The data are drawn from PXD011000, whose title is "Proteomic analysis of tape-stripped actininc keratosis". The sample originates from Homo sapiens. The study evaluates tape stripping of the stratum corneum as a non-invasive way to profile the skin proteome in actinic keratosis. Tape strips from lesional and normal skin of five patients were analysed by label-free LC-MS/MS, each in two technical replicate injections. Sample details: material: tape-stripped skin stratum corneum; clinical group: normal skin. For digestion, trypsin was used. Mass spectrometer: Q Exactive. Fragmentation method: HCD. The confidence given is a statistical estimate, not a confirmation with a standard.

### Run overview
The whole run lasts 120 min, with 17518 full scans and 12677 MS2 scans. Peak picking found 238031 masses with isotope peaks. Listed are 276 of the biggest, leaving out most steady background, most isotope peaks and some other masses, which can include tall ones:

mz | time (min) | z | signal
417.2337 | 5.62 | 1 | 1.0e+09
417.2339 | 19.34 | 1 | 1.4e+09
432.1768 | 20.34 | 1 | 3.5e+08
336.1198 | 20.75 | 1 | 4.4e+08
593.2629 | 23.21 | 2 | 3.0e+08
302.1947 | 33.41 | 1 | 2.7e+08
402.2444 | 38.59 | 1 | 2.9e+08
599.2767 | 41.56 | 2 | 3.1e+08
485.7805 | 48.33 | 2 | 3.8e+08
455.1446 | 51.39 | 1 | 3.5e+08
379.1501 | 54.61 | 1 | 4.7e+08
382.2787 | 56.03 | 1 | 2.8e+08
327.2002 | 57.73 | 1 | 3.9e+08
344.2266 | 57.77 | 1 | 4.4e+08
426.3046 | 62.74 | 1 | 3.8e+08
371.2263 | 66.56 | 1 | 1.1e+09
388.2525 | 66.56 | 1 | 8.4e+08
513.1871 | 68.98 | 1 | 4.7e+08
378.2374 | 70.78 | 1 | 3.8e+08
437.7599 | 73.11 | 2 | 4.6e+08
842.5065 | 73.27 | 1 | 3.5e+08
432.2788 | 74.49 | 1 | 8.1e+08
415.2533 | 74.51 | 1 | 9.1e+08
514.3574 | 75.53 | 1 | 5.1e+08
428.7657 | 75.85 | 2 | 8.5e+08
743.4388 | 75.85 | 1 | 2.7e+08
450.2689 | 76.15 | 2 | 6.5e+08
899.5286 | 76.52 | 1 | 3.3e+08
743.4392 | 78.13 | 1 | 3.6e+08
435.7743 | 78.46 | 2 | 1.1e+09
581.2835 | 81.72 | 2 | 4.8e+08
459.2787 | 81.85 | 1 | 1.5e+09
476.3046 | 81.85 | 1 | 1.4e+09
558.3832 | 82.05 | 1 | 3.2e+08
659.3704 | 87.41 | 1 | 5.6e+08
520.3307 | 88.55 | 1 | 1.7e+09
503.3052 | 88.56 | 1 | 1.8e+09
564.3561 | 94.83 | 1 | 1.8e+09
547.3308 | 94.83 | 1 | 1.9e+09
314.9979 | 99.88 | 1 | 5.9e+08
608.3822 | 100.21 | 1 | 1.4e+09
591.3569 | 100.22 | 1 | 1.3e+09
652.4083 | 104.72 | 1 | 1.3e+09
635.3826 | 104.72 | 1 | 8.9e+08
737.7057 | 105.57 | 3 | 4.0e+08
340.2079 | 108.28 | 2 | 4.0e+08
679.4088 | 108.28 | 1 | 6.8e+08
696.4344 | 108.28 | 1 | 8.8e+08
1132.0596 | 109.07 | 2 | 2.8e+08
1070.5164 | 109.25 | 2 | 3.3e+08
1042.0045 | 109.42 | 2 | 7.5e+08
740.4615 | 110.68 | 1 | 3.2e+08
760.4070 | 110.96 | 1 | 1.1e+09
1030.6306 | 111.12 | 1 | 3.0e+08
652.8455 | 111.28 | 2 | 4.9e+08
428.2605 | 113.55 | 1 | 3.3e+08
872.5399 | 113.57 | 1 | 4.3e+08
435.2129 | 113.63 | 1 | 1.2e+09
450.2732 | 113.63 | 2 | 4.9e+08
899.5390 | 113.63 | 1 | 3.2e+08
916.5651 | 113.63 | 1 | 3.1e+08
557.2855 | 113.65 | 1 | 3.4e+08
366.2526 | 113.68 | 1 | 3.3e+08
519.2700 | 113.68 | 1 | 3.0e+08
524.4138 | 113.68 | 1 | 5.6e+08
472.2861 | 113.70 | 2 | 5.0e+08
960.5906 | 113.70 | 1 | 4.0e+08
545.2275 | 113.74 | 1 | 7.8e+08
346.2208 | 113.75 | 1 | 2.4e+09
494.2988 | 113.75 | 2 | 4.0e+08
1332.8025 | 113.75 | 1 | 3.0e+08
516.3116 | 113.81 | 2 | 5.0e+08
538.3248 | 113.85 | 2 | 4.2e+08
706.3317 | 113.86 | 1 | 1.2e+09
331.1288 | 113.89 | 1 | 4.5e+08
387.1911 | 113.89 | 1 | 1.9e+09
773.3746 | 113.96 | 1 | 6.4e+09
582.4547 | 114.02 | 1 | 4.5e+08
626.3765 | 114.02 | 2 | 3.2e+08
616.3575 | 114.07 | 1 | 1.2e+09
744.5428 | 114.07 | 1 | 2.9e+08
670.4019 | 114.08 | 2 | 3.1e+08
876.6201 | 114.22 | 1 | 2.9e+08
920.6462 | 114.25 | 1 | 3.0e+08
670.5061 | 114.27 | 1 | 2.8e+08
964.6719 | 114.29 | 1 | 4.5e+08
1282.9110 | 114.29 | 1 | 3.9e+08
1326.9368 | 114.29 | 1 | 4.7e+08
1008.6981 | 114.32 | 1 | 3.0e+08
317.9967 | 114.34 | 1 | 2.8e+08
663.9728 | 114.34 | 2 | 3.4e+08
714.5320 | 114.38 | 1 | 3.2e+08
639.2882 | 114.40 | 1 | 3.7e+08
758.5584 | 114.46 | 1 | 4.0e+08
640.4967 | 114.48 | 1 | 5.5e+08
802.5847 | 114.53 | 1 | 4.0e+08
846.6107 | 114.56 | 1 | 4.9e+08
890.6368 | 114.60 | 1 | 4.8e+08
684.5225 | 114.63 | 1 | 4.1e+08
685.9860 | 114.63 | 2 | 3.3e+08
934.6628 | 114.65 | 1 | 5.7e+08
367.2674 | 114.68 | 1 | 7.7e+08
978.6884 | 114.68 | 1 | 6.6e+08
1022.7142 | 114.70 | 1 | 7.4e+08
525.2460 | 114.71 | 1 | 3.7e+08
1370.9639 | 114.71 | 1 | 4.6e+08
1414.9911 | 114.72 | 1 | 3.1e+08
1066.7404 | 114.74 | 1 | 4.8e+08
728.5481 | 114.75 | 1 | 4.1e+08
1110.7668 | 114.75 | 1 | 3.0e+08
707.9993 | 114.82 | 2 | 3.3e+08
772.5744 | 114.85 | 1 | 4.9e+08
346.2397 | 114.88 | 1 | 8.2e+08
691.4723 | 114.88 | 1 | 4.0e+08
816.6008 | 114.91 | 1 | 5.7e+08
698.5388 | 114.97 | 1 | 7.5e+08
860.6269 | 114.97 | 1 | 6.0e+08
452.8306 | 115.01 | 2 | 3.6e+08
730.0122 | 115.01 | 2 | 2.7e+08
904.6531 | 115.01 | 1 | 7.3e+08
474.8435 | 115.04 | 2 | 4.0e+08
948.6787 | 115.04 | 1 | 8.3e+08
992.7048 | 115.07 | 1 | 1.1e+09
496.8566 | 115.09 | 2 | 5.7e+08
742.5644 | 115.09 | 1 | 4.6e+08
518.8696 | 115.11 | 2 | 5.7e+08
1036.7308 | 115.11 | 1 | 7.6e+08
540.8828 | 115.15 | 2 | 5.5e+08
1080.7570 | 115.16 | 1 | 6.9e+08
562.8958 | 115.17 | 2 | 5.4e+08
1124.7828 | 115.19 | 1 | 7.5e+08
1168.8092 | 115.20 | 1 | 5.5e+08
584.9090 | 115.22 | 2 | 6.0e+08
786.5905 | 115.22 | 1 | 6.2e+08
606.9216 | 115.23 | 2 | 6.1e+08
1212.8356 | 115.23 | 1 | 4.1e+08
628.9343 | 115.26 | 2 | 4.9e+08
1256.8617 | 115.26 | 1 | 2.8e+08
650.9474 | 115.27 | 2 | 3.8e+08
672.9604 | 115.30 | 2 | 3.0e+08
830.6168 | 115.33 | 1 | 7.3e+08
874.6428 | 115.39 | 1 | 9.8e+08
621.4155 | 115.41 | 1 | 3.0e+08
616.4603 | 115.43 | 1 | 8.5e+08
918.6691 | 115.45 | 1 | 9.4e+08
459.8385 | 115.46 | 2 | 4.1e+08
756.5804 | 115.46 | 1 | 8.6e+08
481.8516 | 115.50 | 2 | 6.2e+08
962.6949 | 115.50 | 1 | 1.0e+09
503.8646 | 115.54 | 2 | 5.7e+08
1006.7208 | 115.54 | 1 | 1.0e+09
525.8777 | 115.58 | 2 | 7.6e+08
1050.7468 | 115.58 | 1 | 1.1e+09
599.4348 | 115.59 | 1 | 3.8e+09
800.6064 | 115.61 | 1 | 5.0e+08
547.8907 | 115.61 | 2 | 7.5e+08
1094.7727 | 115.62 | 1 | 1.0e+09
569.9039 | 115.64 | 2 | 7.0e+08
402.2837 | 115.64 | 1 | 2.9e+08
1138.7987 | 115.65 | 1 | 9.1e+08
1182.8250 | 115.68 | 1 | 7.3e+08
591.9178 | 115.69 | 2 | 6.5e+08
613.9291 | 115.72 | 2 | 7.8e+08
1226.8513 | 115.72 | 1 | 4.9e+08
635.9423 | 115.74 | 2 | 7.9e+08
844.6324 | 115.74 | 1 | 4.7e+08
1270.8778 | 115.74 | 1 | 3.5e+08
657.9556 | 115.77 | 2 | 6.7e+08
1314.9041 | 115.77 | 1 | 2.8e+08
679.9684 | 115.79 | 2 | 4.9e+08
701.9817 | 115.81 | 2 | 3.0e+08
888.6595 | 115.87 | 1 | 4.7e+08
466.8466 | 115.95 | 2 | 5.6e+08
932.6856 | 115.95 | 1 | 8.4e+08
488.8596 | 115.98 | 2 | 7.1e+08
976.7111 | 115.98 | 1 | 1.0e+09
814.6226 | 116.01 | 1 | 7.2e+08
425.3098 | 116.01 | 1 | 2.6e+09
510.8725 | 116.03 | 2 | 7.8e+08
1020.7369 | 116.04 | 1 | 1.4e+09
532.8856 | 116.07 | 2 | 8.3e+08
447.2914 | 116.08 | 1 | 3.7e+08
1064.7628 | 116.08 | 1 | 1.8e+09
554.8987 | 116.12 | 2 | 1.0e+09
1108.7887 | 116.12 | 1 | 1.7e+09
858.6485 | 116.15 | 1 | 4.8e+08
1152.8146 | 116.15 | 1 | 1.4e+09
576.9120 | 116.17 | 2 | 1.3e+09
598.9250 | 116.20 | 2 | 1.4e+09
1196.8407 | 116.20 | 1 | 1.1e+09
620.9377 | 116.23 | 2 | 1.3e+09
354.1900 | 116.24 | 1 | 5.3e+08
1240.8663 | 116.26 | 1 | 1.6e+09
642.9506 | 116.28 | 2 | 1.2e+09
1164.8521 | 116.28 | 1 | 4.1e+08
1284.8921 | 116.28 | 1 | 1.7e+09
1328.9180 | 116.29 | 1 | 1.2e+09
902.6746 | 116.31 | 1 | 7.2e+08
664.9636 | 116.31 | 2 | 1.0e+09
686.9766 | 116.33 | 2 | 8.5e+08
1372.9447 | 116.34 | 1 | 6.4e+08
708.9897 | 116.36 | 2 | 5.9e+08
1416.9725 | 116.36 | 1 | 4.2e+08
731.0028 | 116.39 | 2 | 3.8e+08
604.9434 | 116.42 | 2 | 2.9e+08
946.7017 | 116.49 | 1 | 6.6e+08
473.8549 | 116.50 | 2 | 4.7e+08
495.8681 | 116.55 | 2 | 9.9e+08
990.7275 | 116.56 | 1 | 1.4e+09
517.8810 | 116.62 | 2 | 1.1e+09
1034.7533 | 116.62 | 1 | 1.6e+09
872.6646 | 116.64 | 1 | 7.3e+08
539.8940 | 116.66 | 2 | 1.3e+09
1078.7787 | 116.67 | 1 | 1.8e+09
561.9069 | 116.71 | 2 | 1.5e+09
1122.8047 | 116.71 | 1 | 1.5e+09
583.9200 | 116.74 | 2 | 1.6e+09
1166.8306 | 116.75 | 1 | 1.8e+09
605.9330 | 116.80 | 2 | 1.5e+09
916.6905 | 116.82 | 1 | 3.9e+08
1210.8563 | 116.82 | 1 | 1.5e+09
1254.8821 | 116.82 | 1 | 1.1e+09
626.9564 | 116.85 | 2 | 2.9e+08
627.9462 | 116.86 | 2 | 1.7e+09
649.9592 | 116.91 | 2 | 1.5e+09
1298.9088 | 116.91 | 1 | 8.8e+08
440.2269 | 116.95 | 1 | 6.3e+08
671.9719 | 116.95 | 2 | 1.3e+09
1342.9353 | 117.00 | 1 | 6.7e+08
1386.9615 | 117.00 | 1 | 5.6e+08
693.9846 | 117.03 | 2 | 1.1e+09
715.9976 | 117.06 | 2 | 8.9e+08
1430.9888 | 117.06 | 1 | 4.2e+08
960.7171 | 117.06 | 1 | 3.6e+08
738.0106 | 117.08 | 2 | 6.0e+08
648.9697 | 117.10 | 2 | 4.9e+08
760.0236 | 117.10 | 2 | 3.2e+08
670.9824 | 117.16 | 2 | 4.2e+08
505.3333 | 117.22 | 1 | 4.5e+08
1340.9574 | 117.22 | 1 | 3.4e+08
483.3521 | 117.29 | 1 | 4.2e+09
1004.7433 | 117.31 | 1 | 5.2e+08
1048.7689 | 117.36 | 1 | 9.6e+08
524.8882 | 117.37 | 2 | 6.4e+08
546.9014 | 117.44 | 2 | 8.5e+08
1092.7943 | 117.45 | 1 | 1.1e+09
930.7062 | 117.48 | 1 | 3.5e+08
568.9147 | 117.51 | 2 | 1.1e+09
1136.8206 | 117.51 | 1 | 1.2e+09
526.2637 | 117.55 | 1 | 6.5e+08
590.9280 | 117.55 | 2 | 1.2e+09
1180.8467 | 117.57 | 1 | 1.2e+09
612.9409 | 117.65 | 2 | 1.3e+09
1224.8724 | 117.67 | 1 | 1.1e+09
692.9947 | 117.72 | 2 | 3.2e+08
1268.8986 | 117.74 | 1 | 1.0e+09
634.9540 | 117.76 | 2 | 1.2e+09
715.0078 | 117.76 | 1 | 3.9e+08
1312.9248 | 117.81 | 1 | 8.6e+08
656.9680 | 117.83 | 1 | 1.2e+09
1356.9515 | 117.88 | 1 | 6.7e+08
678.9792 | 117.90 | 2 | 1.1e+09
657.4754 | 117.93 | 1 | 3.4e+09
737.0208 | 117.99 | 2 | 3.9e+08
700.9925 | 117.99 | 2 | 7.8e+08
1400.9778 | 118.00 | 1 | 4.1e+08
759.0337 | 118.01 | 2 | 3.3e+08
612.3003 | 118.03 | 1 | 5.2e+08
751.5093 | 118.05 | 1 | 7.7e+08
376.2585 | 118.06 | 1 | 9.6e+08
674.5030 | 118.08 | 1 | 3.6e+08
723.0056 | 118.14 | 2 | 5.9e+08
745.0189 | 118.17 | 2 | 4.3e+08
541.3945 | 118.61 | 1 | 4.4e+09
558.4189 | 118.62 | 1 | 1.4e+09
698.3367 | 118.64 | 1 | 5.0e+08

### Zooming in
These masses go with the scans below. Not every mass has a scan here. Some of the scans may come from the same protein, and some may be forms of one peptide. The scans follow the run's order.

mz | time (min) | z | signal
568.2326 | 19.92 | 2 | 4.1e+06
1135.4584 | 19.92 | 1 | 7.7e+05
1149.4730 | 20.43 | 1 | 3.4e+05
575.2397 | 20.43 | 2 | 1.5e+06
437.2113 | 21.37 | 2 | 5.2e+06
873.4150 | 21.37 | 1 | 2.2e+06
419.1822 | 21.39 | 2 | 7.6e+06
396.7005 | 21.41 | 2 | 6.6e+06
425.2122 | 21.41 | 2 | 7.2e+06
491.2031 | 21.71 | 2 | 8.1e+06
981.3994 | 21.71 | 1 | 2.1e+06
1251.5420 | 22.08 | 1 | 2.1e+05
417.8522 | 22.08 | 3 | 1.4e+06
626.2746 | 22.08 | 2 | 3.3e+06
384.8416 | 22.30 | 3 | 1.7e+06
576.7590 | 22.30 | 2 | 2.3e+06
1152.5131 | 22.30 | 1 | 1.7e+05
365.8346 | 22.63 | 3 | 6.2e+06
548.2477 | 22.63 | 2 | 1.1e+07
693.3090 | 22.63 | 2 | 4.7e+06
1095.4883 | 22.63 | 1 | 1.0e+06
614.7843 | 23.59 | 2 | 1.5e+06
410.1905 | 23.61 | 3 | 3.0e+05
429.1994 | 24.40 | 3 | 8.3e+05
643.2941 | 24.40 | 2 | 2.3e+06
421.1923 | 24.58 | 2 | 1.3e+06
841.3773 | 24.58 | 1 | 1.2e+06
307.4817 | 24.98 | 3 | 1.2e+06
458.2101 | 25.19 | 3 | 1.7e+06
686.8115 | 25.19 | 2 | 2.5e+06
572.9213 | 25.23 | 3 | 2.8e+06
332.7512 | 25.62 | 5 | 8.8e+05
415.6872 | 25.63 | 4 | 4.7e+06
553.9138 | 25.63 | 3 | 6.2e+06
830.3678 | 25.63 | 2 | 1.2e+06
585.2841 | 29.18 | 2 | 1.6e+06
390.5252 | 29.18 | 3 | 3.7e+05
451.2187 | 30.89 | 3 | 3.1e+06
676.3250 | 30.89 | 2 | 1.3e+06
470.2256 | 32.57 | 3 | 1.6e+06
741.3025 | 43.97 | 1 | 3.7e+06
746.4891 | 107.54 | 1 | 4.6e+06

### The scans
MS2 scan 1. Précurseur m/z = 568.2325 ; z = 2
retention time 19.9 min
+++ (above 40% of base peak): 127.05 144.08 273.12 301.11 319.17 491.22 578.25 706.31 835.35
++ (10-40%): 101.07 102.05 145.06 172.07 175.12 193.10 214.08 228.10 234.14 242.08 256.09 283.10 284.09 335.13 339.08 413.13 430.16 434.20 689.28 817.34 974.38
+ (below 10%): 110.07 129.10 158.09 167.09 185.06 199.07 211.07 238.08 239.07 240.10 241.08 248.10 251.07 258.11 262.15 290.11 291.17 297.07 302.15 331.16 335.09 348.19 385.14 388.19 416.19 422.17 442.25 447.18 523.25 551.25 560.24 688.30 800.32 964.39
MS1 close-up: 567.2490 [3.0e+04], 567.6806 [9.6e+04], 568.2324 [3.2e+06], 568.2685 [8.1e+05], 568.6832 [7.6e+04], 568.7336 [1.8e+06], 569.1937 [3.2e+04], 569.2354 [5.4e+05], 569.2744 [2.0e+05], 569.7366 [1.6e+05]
Candidate: (cam)-NEEQSGDGSR (confidence 90%)
Peak identities: immonium Q at 101.07, immonium E at 102.05, int(SG-18) at 127.05, a1 at 144.08, int(SG) at 145.06, y1-17 at 158.09, b1 at 172.07, y1 at 175.12, int(EQ-18) at 240.10, int(EQ) at 258.11, y2 at 262.15, a2 at 273.12, b2-18 at 283.10, b2-17 at 284.09, b2 at 301.11, y3-17 at 302.15, y3 at 319.17, b3-17 at 413.13, y4-18 at 416.19, b3 at 430.16, y4 at 434.20, y5 at 491.22, y6-18 at 560.24, y6 at 578.25, y7-18 at 688.30, y7-17 at 689.28, y7 at 706.31, y8-18 at 817.34, y8 at 835.35, y9 at 964.39

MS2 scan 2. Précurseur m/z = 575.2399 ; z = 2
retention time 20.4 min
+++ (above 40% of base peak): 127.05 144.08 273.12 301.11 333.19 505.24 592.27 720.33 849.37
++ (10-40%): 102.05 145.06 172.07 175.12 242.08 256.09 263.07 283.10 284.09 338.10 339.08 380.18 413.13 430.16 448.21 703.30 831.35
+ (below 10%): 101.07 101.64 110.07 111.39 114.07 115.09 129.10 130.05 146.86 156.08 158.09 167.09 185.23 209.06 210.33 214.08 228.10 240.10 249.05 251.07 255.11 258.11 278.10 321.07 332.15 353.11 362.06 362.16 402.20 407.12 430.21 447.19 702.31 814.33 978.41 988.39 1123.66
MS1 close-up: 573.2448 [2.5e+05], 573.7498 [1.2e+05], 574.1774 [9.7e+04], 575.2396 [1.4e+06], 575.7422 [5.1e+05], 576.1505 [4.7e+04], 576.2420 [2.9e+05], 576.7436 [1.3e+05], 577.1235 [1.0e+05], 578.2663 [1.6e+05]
Candidate: (cam)-NEEQSGDGTR (confidence 85%)
Peak identities: immonium Q at 101.07, immonium E at 102.05, int(SG-18) at 127.05, a1 at 144.08, int(SG) at 145.06, y1-17 at 158.09, b1 at 172.07, y1 at 175.12, int(EQ-18) at 240.10, int(EQ) at 258.11, a2 at 273.12, b2-18 at 283.10, b2-17 at 284.09, b2 at 301.11, y3 at 333.19, b3-17 at 413.13, b3 at 430.16, y4-18 at 430.21, y4 at 448.21, y5 at 505.24, y6 at 592.27, y7-18 at 702.31, y7-17 at 703.30, y7 at 720.33, y8 at 849.37, y9 at 978.41

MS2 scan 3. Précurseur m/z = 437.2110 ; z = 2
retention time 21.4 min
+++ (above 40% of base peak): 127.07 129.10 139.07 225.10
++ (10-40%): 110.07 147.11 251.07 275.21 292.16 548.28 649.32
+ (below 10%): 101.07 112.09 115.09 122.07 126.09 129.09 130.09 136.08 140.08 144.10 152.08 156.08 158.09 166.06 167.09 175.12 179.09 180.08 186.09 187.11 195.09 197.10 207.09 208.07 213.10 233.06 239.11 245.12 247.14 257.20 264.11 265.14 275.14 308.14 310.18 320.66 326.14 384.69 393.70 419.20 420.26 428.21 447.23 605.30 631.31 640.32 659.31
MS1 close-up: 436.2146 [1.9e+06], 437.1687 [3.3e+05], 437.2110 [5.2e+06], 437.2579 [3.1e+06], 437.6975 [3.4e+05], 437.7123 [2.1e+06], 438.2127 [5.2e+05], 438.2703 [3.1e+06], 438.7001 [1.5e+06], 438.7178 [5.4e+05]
Candidate: SHTTSQGR (confidence 99%)
Peak identities: immonium Q at 101.07, immonium H at 110.07, immonium R-17 at 112.09, y1-17 at 158.09, y1 at 175.12, a2 at 197.10, b2-18 at 207.09, b2 at 225.10, b3-18 at 308.14, b3 at 326.14, y7-18^2 at 384.69, y7^2 at 393.70, p-18^2 at 428.21, y4 at 447.23, y5 at 548.28, y6-18 at 631.31, y6 at 649.32

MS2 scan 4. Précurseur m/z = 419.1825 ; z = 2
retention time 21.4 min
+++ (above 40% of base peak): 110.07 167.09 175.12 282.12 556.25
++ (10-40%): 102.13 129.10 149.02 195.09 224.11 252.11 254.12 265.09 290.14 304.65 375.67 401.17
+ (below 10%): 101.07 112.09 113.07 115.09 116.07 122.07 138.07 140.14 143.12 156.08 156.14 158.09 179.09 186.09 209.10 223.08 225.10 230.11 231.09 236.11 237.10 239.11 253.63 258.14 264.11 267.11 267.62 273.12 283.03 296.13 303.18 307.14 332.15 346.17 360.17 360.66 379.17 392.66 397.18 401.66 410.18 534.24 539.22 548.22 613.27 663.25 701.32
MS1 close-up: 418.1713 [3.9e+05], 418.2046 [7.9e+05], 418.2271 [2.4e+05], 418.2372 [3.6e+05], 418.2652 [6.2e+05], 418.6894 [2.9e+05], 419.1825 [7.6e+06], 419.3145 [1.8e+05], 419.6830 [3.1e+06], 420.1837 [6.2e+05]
Candidate: GSHHEDR (confidence 45%)
Peak identities: immonium H at 110.07, immonium R-17 at 112.09, y1-17 at 158.09, y1 at 175.12, int(SH) at 225.10, int(HE-28) at 239.11, a3 at 254.12, b3-18 at 264.11, int(HE) at 267.11, y2-17 at 273.12, b3 at 282.12, y2 at 290.14, b4-18 at 401.17, p-18^2 at 410.18, y4-17 at 539.22, b5 at 548.22, y4 at 556.25, b6 at 663.25

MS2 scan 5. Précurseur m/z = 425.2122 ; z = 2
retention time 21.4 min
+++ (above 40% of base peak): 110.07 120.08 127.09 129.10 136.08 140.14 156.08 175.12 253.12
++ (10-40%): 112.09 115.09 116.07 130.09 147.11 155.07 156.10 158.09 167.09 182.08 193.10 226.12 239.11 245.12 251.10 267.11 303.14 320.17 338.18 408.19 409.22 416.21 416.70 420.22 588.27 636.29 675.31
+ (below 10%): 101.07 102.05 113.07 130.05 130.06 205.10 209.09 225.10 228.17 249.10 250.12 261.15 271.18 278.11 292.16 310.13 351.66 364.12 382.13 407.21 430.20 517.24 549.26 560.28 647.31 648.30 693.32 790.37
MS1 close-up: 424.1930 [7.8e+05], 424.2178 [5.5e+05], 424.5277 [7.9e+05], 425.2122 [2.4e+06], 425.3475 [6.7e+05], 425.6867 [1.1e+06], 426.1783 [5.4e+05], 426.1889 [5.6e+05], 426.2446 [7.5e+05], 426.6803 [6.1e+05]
Candidate: (cam)-RSESASR (confidence 60%)
Peak identities: immonium E at 102.05, immonium R-17 at 112.09, y1-17 at 158.09, y1 at 175.12, y2-17 at 245.12, b4-18^2 at 250.12, p-18^2 at 416.21, p-17^2 at 416.70, y4 at 420.22, b3 at 430.20, b4 at 517.24, y5 at 549.26, a5 at 560.28, b5 at 588.27, y6 at 636.29, a6 at 647.31, b6 at 675.31

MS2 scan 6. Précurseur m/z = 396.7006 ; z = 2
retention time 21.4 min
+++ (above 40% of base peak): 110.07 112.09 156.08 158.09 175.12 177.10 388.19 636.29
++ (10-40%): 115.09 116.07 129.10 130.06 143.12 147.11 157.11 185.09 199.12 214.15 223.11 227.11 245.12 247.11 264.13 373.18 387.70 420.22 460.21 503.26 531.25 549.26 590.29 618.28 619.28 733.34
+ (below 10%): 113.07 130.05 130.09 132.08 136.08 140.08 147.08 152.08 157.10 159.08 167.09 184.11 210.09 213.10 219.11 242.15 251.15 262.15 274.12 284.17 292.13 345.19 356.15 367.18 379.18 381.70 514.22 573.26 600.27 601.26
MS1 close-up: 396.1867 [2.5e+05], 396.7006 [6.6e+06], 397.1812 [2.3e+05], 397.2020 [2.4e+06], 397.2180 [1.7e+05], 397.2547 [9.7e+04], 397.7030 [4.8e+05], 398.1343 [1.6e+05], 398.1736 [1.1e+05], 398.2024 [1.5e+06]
Candidate: RSESASR (confidence 99%)
Peak identities: immonium R-17 at 112.09, y1-18 at 157.11, y1-17 at 158.09, int(SA) at 159.08, y1 at 175.12, b2-17 at 227.11, y2-17 at 245.12, y2 at 262.15, a3 at 345.19, b3-17 at 356.15, b3 at 373.18, p-18^2 at 387.70, p-17^2 at 388.19, y4 at 420.22, b4 at 460.21, a5 at 503.26, b5-17 at 514.22, b5 at 531.25, y5 at 549.26, a6 at 590.29, b6-18 at 600.27, b6-17 at 601.26, b6 at 618.28, y6 at 636.29

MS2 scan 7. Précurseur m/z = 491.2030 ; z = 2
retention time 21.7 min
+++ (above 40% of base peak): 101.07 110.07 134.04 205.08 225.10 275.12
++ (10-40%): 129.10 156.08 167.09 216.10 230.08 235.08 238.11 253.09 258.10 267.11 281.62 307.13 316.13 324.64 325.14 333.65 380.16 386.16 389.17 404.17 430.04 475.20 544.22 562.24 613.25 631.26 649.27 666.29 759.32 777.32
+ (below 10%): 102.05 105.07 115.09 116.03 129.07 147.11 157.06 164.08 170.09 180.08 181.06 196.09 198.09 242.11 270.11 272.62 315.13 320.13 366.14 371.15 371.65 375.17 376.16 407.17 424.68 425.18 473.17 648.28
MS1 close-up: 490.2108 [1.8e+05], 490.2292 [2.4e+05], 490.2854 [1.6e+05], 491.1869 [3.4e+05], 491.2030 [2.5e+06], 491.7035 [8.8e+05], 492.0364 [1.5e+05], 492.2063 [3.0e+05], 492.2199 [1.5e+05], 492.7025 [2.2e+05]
Candidate: HHEASSQAD (confidence 99%)
Peak identities: immonium Q at 101.07, immonium E at 102.05, immonium H at 110.07, y1-18 at 116.03, y1 at 134.04, int(SQ-18) at 198.09, y2 at 205.08, int(SQ) at 216.10, b4^2 at 238.11, int(HE) at 267.11, b5-18^2 at 272.62, b2 at 275.12, b5^2 at 281.62, y3-18 at 315.13, b6-18^2 at 316.13, b7-18^2 at 380.16, b3-18 at 386.16, b7^2 at 389.17, b3 at 404.17, b8^2 at 424.68, int(HEAS) at 425.18, b4 at 475.20, b5-18 at 544.22, b5 at 562.24, b6-18 at 631.26, b6 at 649.27, b7-18 at 759.32, b7 at 777.32

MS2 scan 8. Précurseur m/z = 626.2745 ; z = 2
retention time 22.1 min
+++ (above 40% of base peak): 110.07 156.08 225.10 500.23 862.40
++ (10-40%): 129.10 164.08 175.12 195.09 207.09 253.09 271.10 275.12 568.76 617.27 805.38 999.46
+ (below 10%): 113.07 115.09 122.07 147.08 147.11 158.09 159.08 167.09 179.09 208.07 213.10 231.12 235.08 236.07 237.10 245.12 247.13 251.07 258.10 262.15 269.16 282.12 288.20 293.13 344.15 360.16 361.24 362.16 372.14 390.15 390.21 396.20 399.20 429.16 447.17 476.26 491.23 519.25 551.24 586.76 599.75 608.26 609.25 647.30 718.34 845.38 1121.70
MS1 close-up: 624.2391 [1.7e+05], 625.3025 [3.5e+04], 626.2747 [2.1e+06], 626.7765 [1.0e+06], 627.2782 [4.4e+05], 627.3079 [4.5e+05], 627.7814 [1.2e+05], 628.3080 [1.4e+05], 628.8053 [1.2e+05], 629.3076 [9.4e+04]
Candidate: N(deam)HHGSAQEQSR (confidence 99%)
Peak identities: immonium H at 110.07, y1-17 at 158.09, int(SA) at 159.08, int(HG-28) at 167.09, y1 at 175.12, int(HG) at 195.09, a2 at 225.10, b2-18 at 235.08, b2-17 at 236.07, y2-17 at 245.12, int(HH-28) at 247.13, b2 at 253.09, y2 at 262.15, int(HH) at 275.12, int(HGS) at 282.12, a3 at 362.16, b3-18 at 372.14, b3 at 390.15, y3 at 390.21, b4-18 at 429.16, b4 at 447.17, y9-18^2 at 491.23, y9^2 at 500.23, y4 at 519.25, y10^2 at 568.76, p-18^2 at 617.27, y5 at 647.30, y6 at 718.34, y7 at 805.38, y8-17 at 845.38, y8 at 862.40, y9 at 999.46

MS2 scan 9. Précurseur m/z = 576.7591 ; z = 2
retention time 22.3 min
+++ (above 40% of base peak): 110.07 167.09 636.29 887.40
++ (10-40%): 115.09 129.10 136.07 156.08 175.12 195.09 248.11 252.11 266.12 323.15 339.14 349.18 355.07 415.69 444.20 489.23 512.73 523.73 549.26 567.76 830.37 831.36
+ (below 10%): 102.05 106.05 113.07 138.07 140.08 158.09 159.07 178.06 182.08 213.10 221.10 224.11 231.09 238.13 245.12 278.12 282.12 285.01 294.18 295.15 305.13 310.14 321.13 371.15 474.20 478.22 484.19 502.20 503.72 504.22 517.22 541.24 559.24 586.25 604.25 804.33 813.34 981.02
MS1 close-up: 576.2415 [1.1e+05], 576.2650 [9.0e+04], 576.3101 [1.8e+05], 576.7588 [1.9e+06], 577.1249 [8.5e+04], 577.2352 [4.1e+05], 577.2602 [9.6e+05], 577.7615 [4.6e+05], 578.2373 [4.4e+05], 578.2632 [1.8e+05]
Candidate: AGHGH(cam)SAESSR (confidence 90%)
Peak identities: immonium E at 102.05, immonium H at 110.07, y1-17 at 158.09, int(SA) at 159.07, int(GH-28) at 167.09, y1 at 175.12, int(GH) at 195.09, int(GH(cam)-28) at 224.11, a3 at 238.13, y2-17 at 245.12, b3-18 at 248.11, int(GH(cam)) at 252.11, b3 at 266.12, int(H(cam)S) at 282.12, a4 at 295.15, b4-18 at 305.13, y6-17^2 at 310.14, int(GH(cam)S-18) at 321.13, b4 at 323.15, int(GH(cam)S) at 339.14, y3 at 349.18, y7^2 at 415.69, y8^2 at 444.20, y4 at 478.22, a5 at 489.23, y9-18^2 at 503.72, y9-17^2 at 504.22, y9^2 at 512.73, b5 at 517.22, y10^2 at 541.24, y5 at 549.26, p-18^2 at 567.76, b6-18 at 586.25, b6 at 604.25, y6 at 636.29, b8 at 804.33, y7-17 at 813.34, y7 at 830.37, y8 at 887.40

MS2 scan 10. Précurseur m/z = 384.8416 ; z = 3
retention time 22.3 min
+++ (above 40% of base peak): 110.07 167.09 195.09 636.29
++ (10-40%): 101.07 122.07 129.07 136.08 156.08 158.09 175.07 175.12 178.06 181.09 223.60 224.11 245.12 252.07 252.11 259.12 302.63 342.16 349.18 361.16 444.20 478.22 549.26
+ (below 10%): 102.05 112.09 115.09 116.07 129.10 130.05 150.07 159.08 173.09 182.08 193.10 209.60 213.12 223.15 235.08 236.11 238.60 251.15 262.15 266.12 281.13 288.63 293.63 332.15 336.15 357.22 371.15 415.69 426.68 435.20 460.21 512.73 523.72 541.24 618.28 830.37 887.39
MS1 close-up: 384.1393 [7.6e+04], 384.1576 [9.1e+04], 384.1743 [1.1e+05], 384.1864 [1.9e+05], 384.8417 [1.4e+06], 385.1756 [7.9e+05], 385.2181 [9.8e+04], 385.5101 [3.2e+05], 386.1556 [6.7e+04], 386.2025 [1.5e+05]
Same neutral mass as scan 9, at another charge and at about the same time. Recurring here: scan 9's y5, y6, y7, y7^2, y8, y8^2, y9^2 and y10^2.
Candidate: AGHGH(cam)SAESSR (confidence 90%)
Peak identities: a2 at 101.07, immonium E at 102.05, immonium H at 110.07, immonium R-17 at 112.09, b2 at 129.07, y1-17 at 158.09, int(SA) at 159.08, int(GH-28) at 167.09, int(SS) at 175.07, y1 at 175.12, int(GH) at 195.09, int(GH(cam)-28) at 224.11, int(GH(cam)) at 252.11, b5^2 at 259.12, y2 at 262.15, b3 at 266.12, b6-18^2 at 293.63, b6^2 at 302.63, y3-17 at 332.15, y9^3 at 342.16, y3 at 349.18, y10^3 at 361.16, y7^2 at 415.69, y8-18^2 at 435.20, y8^2 at 444.20, y4-18 at 460.21, y4 at 478.22, y9^2 at 512.73, y10^2 at 541.24, y5 at 549.26, y6-18 at 618.28, y6 at 636.29, y7 at 830.37, y8 at 887.39

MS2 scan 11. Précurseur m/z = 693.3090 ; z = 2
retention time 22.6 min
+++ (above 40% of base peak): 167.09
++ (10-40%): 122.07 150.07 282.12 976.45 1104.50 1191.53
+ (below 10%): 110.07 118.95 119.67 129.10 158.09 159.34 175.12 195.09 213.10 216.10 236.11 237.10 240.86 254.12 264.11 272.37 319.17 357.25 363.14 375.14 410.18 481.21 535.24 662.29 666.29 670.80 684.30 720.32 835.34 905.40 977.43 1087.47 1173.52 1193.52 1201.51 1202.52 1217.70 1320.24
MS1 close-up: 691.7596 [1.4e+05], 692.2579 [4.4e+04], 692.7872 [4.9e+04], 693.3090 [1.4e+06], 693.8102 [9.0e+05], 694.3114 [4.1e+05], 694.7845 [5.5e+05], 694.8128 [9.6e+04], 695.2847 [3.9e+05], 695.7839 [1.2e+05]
Candidate: H(cam)SQAGQGQSEGSR (confidence 65%); (cam)-HSQAGQGQSEGSR (confidence 25%)
Peak identities for the first candidate: immonium H at 110.07, y1-17 at 158.09, a1 at 167.09, y1 at 175.12, int(SQ) at 216.10, a2 at 254.12, b2-18 at 264.11, b2 at 282.12, y3 at 319.17, b3 at 410.18, b4 at 481.21, y5 at 535.24, b6 at 666.29, p-18^2 at 684.30, y7 at 720.32, y9 at 905.40, y10 at 976.45, y11-17 at 1087.47, y11 at 1104.50, y12-18 at 1173.52, y12 at 1191.53

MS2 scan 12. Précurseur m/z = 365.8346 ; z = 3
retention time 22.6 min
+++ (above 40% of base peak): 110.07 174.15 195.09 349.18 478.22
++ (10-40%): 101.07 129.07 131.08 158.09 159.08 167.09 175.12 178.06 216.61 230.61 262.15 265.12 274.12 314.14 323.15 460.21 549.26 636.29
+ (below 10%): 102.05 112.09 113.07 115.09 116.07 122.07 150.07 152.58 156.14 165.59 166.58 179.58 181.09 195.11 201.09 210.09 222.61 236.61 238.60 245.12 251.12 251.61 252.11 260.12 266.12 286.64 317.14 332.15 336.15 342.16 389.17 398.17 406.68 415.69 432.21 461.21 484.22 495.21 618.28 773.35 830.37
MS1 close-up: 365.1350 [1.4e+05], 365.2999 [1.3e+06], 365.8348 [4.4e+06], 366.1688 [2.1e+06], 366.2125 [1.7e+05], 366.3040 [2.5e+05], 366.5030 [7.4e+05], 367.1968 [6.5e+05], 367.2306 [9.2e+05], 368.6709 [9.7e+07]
Relative to scan 10, the neutral mass is about 57.02 Da lighter. The peaks in common include that scan's b2, b3, y1, y2, y3, y4, y5 and y6. Shifted by that mass, divided by the ion's charge: scan 10's b5^2 to 230.61, b6^2 to 274.12, y7 to 773.35, y8 to 830.37, y8^2 to 415.69.
Candidate: AGHGHSAESSR (confidence 99%)
Peak identities: a2 at 101.07, immonium E at 102.05, immonium H at 110.07, immonium R-17 at 112.09, b2 at 129.07, int(SA-28) at 131.08, y1-17 at 158.09, int(SA) at 159.08, int(GH-28) at 167.09, y1 at 175.12, int(GH) at 195.09, int(AE) at 201.09, b5^2 at 230.61, y2-17 at 245.12, int(GHG) at 252.11, y2 at 262.15, b6-18^2 at 265.12, b3 at 266.12, b6^2 at 274.12, b4 at 323.15, y10^3 at 342.16, y3 at 349.18, int(GHGH) at 389.17, y8-18^2 at 406.68, y8^2 at 415.69, y4-18 at 460.21, y4 at 478.22, y9^2 at 484.22, y5 at 549.26, y6 at 636.29, y7 at 773.35, y8 at 830.37

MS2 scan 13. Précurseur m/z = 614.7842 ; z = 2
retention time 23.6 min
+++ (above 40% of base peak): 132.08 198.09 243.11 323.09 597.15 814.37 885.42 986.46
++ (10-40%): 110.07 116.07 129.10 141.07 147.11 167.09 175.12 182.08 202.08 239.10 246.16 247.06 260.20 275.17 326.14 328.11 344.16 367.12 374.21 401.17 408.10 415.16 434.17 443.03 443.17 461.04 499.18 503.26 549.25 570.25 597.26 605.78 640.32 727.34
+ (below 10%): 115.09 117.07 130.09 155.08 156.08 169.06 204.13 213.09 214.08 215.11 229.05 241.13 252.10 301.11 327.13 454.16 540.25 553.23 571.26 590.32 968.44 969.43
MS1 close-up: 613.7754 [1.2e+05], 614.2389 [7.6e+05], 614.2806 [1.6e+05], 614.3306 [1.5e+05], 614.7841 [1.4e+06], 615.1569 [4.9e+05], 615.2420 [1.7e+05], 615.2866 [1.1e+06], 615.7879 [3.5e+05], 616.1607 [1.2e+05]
Candidate: SGQAASSHEQAR (confidence 99%)
Peak identities: immonium H at 110.07, a2 at 117.07, y1 at 175.12, y2 at 246.16, b4-18 at 326.14, b4-17 at 327.13, b4 at 344.16, y3 at 374.21, y4 at 503.26, y11^2 at 571.26, p-18^2 at 605.78, y5 at 640.32, y6 at 727.34, y7 at 814.37, y8 at 885.42

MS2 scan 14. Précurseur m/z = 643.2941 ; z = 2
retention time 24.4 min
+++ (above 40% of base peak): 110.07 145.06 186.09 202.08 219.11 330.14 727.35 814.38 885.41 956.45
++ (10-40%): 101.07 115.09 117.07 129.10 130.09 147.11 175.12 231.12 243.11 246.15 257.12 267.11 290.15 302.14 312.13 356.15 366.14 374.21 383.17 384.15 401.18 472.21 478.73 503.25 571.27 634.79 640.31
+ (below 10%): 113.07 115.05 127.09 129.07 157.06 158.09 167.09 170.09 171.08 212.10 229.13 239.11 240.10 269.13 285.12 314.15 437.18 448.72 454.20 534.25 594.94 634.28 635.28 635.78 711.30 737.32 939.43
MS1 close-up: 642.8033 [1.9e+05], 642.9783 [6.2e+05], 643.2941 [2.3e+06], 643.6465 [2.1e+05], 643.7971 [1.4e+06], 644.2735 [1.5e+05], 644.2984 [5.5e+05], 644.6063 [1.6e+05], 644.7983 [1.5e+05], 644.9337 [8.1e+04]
Candidate: SGGQAASSHEQAR (confidence 99%)
Peak identities: immonium Q at 101.07, immonium H at 110.07, int(GG) at 115.05, a2 at 117.07, b2 at 145.06, y1-17 at 158.09, y1 at 175.12, int(GQ) at 186.09, b3 at 202.08, y2-17 at 229.13, int(HE-28) at 239.11, int(GGQ) at 243.11, y2 at 246.15, int(GQA) at 257.12, int(HE) at 267.11, a4 at 302.14, b4-18 at 312.13, int(GGQA) at 314.15, b4 at 330.14, y3 at 374.21, b5-18 at 383.17, b5-17 at 384.15, b5 at 401.18, b6-18 at 454.20, b6 at 472.21, y9^2 at 478.73, y4 at 503.25, y10-17^2 at 534.25, y11^2 at 571.27, p-18^2 at 634.28, y5 at 640.31, y6 at 727.35, y7 at 814.38, y8 at 885.41, y9-17 at 939.43, y9 at 956.45

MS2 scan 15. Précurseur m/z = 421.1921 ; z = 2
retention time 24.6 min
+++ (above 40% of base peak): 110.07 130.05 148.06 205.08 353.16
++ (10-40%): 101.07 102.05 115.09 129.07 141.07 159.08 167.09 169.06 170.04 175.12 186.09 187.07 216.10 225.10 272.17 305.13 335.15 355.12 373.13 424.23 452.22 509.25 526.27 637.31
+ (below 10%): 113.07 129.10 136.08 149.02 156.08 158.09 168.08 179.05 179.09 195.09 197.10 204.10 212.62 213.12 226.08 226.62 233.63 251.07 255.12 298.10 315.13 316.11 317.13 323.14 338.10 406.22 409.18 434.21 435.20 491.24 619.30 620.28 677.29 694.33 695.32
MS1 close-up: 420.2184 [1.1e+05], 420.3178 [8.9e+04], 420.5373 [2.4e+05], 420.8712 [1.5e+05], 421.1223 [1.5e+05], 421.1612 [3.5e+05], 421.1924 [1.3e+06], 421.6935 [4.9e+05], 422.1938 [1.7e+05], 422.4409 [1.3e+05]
Candidate: HSQVGQGE (confidence 99%)
Peak identities: immonium Q at 101.07, immonium E at 102.05, immonium H at 110.07, y1-18 at 130.05, y1 at 148.06, int(GQ-28) at 158.09, int(GQ) at 186.09, y2-18 at 187.07, a2 at 197.10, y2 at 205.08, int(SQ) at 216.10, b2 at 225.10, b4^2 at 226.62, b5^2 at 255.12, y3-18 at 315.13, y3-17 at 316.11, b3-18 at 335.15, b3 at 353.16, y4-17 at 373.13, a4 at 424.23, b4-18 at 434.21, b4-17 at 435.20, b4 at 452.22, b5-18 at 491.24, b5 at 509.25, b6-18 at 619.30, b6-17 at 620.28, b6 at 637.31, b7 at 694.33

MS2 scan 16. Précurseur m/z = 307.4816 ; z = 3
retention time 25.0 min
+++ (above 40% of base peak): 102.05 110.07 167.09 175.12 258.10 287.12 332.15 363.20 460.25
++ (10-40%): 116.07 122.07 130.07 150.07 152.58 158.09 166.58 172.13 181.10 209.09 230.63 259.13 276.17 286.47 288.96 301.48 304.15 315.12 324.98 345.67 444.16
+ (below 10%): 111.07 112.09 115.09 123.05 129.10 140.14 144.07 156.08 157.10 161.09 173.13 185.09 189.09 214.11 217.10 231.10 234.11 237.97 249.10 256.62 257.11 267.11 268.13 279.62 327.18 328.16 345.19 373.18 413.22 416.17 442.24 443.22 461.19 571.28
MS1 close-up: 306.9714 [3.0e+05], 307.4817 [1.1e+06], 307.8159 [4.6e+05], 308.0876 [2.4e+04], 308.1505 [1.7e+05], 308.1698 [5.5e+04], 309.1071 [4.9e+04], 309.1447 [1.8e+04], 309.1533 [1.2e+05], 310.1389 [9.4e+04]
Candidate: HH(cam)EPSTR (confidence 30%); (cam)-HHEPSTR (confidence 25%); H(cam)HEPSTR (confidence 15%)
Peak identities for the first candidate: immonium E at 102.05, immonium H at 110.07, immonium R-17 at 112.09, int(PS-28) at 157.10, y1-17 at 158.09, int(ST-28) at 161.09, b2^2 at 166.58, y1 at 175.12, int(PS) at 185.09, int(ST) at 189.09, y4^2 at 230.63, b3^2 at 231.10, y2 at 276.17, b4^2 at 279.62, p-18^3 at 301.48, a2 at 304.15, b2 at 332.15, y3-18 at 345.19, y3 at 363.20, y4-18 at 442.24, y4-17 at 443.22, y4 at 460.25, b3 at 461.19, y5-18 at 571.28

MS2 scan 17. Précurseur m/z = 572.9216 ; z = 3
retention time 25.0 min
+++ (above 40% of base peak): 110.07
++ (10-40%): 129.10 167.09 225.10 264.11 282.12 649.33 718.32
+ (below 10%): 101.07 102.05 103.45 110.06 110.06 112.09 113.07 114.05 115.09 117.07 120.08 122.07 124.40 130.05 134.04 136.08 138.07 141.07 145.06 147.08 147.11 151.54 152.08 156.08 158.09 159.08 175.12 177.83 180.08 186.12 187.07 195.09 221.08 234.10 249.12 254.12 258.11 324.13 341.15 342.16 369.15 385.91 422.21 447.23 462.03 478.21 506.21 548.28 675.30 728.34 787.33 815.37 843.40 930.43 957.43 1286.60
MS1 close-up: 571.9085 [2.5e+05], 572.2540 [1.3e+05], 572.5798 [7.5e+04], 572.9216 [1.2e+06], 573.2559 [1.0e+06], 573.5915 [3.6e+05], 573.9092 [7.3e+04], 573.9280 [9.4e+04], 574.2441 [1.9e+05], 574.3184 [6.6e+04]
Relative to scan 3, the neutral mass is about 843.34 Da heavier. Shared peaks include scan 3's y1, y4, y5 and y6. Shifted by that mass, divided by the ion's charge: scan 3's y7^2 to 815.37 (y15^2 here).
Candidate: SGHSGSHHSH(cam)TTSQGR (confidence 75%)
Peak identities: immonium Q at 101.07, immonium H at 110.07, immonium R-17 at 112.09, a2 at 117.07, b2 at 145.06, y1-17 at 158.09, int(GH-28) at 167.09, y1 at 175.12, int(GH) at 195.09, int(HS) at 225.10, a3 at 254.12, b3-18 at 264.11, b3 at 282.12, b4 at 369.15, y7^2 at 422.21, y4 at 447.23, y5 at 548.28, y6 at 649.33, y13^2 at 718.32, y15^2 at 815.37, y7 at 843.40, y8 at 930.43

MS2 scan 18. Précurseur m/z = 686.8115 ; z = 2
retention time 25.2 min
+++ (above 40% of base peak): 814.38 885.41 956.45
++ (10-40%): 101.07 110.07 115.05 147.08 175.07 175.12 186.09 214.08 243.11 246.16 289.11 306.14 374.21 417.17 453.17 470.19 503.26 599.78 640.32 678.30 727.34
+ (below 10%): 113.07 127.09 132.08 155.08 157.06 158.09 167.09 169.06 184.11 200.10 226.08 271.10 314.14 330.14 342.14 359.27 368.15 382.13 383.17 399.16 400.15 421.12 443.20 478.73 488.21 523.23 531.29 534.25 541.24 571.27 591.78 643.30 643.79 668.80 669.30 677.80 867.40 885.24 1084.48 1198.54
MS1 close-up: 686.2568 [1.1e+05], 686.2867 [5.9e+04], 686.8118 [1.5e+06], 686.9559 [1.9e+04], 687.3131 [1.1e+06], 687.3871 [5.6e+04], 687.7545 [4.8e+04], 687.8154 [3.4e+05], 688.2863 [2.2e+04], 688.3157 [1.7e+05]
Relative to scan 14, the neutral mass is about 87.03 Da heavier. Shared peaks include that scan's y4, y5, y6, y7, y8, y9, y9^2 and y11^2. Shifted by that mass: scan 14's b3 to 289.11 (b4 here), b4 to 417.17 (b5 here), b5 to 488.21 (b6 here).
Candidate: SSGGQAASSHEQAR (confidence 99%)
Peak identities: immonium Q at 101.07, immonium H at 110.07, int(GG) at 115.05, a2 at 147.08, b2-18 at 157.06, y1-17 at 158.09, b2 at 175.07, y1 at 175.12, int(GQ) at 186.09, int(QA) at 200.10, b3-18 at 214.08, int(GGQ) at 243.11, y2 at 246.16, b4-18 at 271.10, b4 at 289.11, int(GGQA) at 314.14, int(SGGQ) at 330.14, y3 at 374.21, int(ASSH) at 383.17, b5-18 at 399.16, b5-17 at 400.15, b5 at 417.17, b6-18 at 470.19, y9^2 at 478.73, b6 at 488.21, y4 at 503.26, y10-17^2 at 534.25, b7-18 at 541.24, y11^2 at 571.27, y12^2 at 599.78, y5 at 640.32, y13^2 at 643.30, p-18^2 at 677.80, p-17^2 at 678.30, y6 at 727.34, y7 at 814.38, y8-18 at 867.40, y8 at 885.41, y9 at 956.45

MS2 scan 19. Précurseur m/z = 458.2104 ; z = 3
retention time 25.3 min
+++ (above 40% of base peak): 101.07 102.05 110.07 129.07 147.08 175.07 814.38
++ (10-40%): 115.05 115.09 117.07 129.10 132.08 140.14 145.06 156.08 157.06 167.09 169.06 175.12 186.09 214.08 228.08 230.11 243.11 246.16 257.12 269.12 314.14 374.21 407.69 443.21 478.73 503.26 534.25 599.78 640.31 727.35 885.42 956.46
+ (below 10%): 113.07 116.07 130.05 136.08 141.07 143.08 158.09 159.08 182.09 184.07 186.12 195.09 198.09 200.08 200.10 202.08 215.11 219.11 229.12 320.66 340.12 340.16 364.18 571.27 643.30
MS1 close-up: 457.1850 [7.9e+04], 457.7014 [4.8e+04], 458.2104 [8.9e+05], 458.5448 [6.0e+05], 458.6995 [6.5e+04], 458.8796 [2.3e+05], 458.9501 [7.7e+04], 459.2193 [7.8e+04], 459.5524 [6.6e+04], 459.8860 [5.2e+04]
The same neutral mass as scan 18, in a different charge state and at about the same time. The peaks in common include scan 18's y6, y7, y8, y9, y9^2, y11^2, y12^2 and y13^2.
Candidate: SSGGQAASSHEQAR (confidence 99%)
Peak identities: immonium Q at 101.07, immonium E at 102.05, immonium H at 110.07, int(GG) at 115.05, int(AA-28) at 115.09, int(SG-28) at 117.07, int(AS-18) at 141.07, int(AA) at 143.08, int(SG) at 145.06, a2 at 147.08, b2-18 at 157.06, y1-17 at 158.09, int(AS) at 159.08, b2 at 175.07, y1 at 175.12, int(SGG-18) at 184.07, int(GQ) at 186.09, int(QA) at 200.10, int(SGG) at 202.08, b3-18 at 214.08, int(AAS) at 230.11, int(GGQ) at 243.11, y2 at 246.16, int(GQA) at 257.12, int(GGQA) at 314.14, y5^2 at 320.66, y6^2 at 364.18, y3 at 374.21, y7^2 at 407.69, y8^2 at 443.21, y9^2 at 478.73, y4 at 503.26, y10-17^2 at 534.25, y11^2 at 571.27, y12^2 at 599.78, y5 at 640.31, y13^2 at 643.30, y6 at 727.35, y7 at 814.38, y8 at 885.42, y9 at 956.46

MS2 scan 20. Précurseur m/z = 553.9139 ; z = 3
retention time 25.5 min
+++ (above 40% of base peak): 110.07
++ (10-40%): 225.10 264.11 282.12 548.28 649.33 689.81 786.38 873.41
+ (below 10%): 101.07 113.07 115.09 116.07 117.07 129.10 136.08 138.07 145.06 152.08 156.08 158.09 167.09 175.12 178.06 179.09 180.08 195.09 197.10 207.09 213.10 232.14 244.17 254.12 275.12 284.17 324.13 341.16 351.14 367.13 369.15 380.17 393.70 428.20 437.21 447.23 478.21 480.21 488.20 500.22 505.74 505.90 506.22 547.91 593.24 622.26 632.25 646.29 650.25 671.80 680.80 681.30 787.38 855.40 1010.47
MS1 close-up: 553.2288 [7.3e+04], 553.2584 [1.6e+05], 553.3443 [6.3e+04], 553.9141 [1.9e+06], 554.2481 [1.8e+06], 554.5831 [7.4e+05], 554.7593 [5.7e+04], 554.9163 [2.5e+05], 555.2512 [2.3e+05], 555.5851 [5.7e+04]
Relative to scan 3, the neutral mass is about 786.31 Da heavier. Shared peaks include scan 3's y1, y4, y5, y6 and y7^2.
Candidate: SGHSGSHHSHTTSQGR (confidence 99%)
Peak identities: immonium Q at 101.07, immonium H at 110.07, a2 at 117.07, b2 at 145.06, y1-17 at 158.09, int(GH-28) at 167.09, y1 at 175.12, int(GH) at 195.09, int(HS-28) at 197.10, int(HS-18) at 207.09, int(HS) at 225.10, y2 at 232.14, a3 at 254.12, b3-18 at 264.11, int(HH) at 275.12, b3 at 282.12, a4 at 341.16, b4-18 at 351.14, b4 at 369.15, y7^2 at 393.70, y8-18^2 at 428.20, y8^2 at 437.21, y4 at 447.23, y9^2 at 505.74, y14^3 at 505.90, b10^2 at 506.22, p-18^3 at 547.91, y5 at 548.28, b7-18 at 632.25, y12^2 at 646.29, y6 at 649.33, b7 at 650.25, y13-18^2 at 680.80, y13-17^2 at 681.30, y13^2 at 689.81, y7 at 786.38, y8-18 at 855.40, y8 at 873.41, y9 at 1010.47

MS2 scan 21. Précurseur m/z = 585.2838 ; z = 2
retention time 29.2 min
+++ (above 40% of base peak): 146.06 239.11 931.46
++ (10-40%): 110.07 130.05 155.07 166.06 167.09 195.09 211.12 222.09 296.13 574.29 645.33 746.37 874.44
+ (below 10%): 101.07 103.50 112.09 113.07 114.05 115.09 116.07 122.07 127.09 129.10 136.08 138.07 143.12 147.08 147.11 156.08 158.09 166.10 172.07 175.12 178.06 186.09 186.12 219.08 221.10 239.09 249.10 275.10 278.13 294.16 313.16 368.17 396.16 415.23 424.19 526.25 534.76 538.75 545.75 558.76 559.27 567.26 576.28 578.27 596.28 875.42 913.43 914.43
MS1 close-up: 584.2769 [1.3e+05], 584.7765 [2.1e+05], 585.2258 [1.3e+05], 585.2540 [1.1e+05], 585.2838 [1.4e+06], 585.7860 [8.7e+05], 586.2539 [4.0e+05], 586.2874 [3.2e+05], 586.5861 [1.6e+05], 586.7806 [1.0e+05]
Candidate: THGQTAPSTGGR (confidence 99%)
Peak identities: immonium Q at 101.07, immonium H at 110.07, immonium R-17 at 112.09, y1-17 at 158.09, int(HG-28) at 167.09, y1 at 175.12, int(GQ) at 186.09, int(HG) at 195.09, a2 at 211.12, b2-18 at 221.10, b2 at 239.11, b3-18 at 278.13, b3 at 296.13, b4 at 424.19, y11-17^2 at 526.25, y11^2 at 534.76, y6 at 574.29, p-18^2 at 576.28, b6-18 at 578.27, b6 at 596.28, y7 at 645.33, y8 at 746.37, y9 at 874.44, y10-17 at 914.43, y10 at 931.46

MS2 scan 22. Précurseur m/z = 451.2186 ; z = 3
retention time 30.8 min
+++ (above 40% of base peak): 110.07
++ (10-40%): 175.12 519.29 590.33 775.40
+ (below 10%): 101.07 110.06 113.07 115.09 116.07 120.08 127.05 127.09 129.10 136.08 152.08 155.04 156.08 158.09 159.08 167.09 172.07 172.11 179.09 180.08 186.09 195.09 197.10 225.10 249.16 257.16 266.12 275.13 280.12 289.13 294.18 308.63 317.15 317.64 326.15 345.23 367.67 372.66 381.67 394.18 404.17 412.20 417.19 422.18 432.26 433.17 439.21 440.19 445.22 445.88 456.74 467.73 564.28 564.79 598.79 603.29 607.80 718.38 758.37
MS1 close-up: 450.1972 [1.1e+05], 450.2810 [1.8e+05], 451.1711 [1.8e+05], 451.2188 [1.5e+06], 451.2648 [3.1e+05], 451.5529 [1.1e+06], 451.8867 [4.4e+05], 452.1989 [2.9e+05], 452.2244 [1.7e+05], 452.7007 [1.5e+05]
Candidate: HSGTGHGQASSAVR (confidence 99%)
Peak identities: immonium Q at 101.07, immonium H at 110.07, y1-17 at 158.09, int(GT) at 159.08, int(GH-28) at 167.09, y1 at 175.12, int(GQ) at 186.09, int(GH) at 195.09, a2 at 197.10, b2 at 225.10, y2-17 at 257.16, b6-18^2 at 280.12, b6^2 at 289.13, b7-18^2 at 308.63, int(ASSA) at 317.15, b7^2 at 317.64, y3 at 345.23, b8-18^2 at 372.66, b8^2 at 381.67, int(HGQA) at 394.18, a5 at 412.20, b9^2 at 417.19, b5-18 at 422.18, y4 at 432.26, b5 at 440.19, p-18^3 at 445.22, y9^2 at 456.74, y5 at 519.29, y12^2 at 564.28, y12^2 isotope at 564.79, y6 at 590.33, y13-18^2 at 598.79, y13^2 at 607.80, y7 at 718.38, y8-17 at 758.37, y8 at 775.40

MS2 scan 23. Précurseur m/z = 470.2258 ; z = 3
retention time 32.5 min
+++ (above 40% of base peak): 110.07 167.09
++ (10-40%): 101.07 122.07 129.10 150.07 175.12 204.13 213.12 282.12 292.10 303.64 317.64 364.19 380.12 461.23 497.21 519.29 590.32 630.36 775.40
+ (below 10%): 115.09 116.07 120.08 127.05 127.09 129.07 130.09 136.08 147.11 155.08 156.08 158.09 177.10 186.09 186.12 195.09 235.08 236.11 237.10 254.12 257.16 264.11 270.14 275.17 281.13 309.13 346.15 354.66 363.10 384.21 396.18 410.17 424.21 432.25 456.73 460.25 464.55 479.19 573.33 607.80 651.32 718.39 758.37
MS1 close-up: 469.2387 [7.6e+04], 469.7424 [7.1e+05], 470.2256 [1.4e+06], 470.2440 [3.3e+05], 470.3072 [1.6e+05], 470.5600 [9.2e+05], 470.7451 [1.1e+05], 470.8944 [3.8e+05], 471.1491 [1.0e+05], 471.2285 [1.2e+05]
Candidate: H(cam)SGTGHGQASSAVR (confidence 50%); (cam)-HSGTGHGQASSAVR (confidence 40%)
Peak identities for the first candidate: immonium Q at 101.07, immonium H at 110.07, y1-17 at 158.09, a1 at 167.09, y1 at 175.12, int(GQ) at 186.09, int(GH) at 195.09, a2 at 254.12, y2-17 at 257.16, b2-18 at 264.11, b2 at 282.12, b6^2 at 317.64, b7^2 at 346.15, b8^2 at 410.17, y4 at 432.25, y9^2 at 456.73, p-17^3 at 464.55, b5-18 at 479.19, b5 at 497.21, y5 at 519.29, y6 at 590.32, y13^2 at 607.80, y7 at 718.39, y8-17 at 758.37, y8 at 775.40

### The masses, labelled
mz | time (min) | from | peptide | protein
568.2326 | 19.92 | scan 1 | (cam)-NEEQSGDGSR | FLG
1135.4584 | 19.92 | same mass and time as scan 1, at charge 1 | (cam)-NEEQSGDGSR | FLG
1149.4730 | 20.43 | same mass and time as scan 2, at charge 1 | (cam)-NEEQSGDGTR | FLG
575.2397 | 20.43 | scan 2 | (cam)-NEEQSGDGTR | FLG
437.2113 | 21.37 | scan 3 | SHTTSQGR | FLG
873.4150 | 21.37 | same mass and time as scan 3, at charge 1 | SHTTSQGR | FLG
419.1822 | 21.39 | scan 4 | GSHHEDR (only a guess) | FLG, if the peptide is right
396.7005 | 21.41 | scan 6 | RSESASR | FLG
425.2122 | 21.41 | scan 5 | (cam)-RSESASR (uncertain) | FLG, if the peptide is right
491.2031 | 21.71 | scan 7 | HHEASSQAD | FLG
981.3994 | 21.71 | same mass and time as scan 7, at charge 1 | HHEASSQAD | FLG
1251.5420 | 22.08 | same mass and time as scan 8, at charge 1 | N(deam)HHGSAQEQSR | FLG
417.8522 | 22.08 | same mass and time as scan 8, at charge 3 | N(deam)HHGSAQEQSR | FLG
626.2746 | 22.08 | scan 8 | N(deam)HHGSAQEQSR | FLG
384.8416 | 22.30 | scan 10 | AGHGH(cam)SAESSR | FLG
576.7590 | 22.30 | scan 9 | AGHGH(cam)SAESSR | FLG
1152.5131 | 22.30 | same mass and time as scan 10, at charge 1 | AGHGH(cam)SAESSR | FLG
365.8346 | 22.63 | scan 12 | AGHGHSAESSR | FLG
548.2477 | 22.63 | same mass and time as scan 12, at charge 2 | AGHGHSAESSR | FLG
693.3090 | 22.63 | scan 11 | H(cam)SQAGQGQSEGSR (site uncertain) | FLG
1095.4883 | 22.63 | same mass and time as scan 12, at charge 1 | AGHGHSAESSR | FLG
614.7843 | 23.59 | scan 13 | SGQAASSHEQAR | FLG
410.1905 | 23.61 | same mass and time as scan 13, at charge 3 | SGQAASSHEQAR | FLG
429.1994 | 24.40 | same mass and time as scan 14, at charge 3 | SGGQAASSHEQAR | FLG
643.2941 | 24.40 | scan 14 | SGGQAASSHEQAR | FLG
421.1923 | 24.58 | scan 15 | HSQVGQGE | FLG
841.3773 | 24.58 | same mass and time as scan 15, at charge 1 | HSQVGQGE | FLG
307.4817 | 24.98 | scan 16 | HH(cam)EPSTR (only a guess) | FLG, if the peptide is right
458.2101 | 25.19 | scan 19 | SSGGQAASSHEQAR | FLG
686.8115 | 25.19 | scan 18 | SSGGQAASSHEQAR | FLG
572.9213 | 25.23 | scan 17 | SGHSGSHHSH(cam)TTSQGR (uncertain) | FLG, if the peptide is right
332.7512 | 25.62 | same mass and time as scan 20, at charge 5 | SGHSGSHHSHTTSQGR | FLG
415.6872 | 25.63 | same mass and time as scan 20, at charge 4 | SGHSGSHHSHTTSQGR | FLG
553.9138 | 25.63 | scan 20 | SGHSGSHHSHTTSQGR | FLG
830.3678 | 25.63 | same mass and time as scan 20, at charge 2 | SGHSGSHHSHTTSQGR | FLG
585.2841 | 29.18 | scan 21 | THGQTAPSTGGR | FLG
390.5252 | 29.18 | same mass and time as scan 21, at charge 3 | THGQTAPSTGGR | FLG
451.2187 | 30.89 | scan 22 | HSGTGHGQASSAVR | FLG
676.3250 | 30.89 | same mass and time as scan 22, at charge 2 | HSGTGHGQASSAVR | FLG
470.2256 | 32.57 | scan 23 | H(cam)SGTGHGQASSAVR (site uncertain) | FLG
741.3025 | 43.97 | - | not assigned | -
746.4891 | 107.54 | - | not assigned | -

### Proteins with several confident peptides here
- Scans 1, 2, 3, 6, 7, 8, 9, 10, 11, 12, 13, 14, 15, 18, 19, 20, 21, 22 and 23: 15 peptides of Filaggrin (FLG, P20930). These scans cover residues 539-554, 573-582, 588-596, 644-654, 690-701, 722-735, 925-937, 1013-1026, 1454-1465, 1546-1555, 1573-1580, 1610-1616 and 2290-2300 of its 4061 residues. Scans 4, 5, 16 and 17 may belong here too.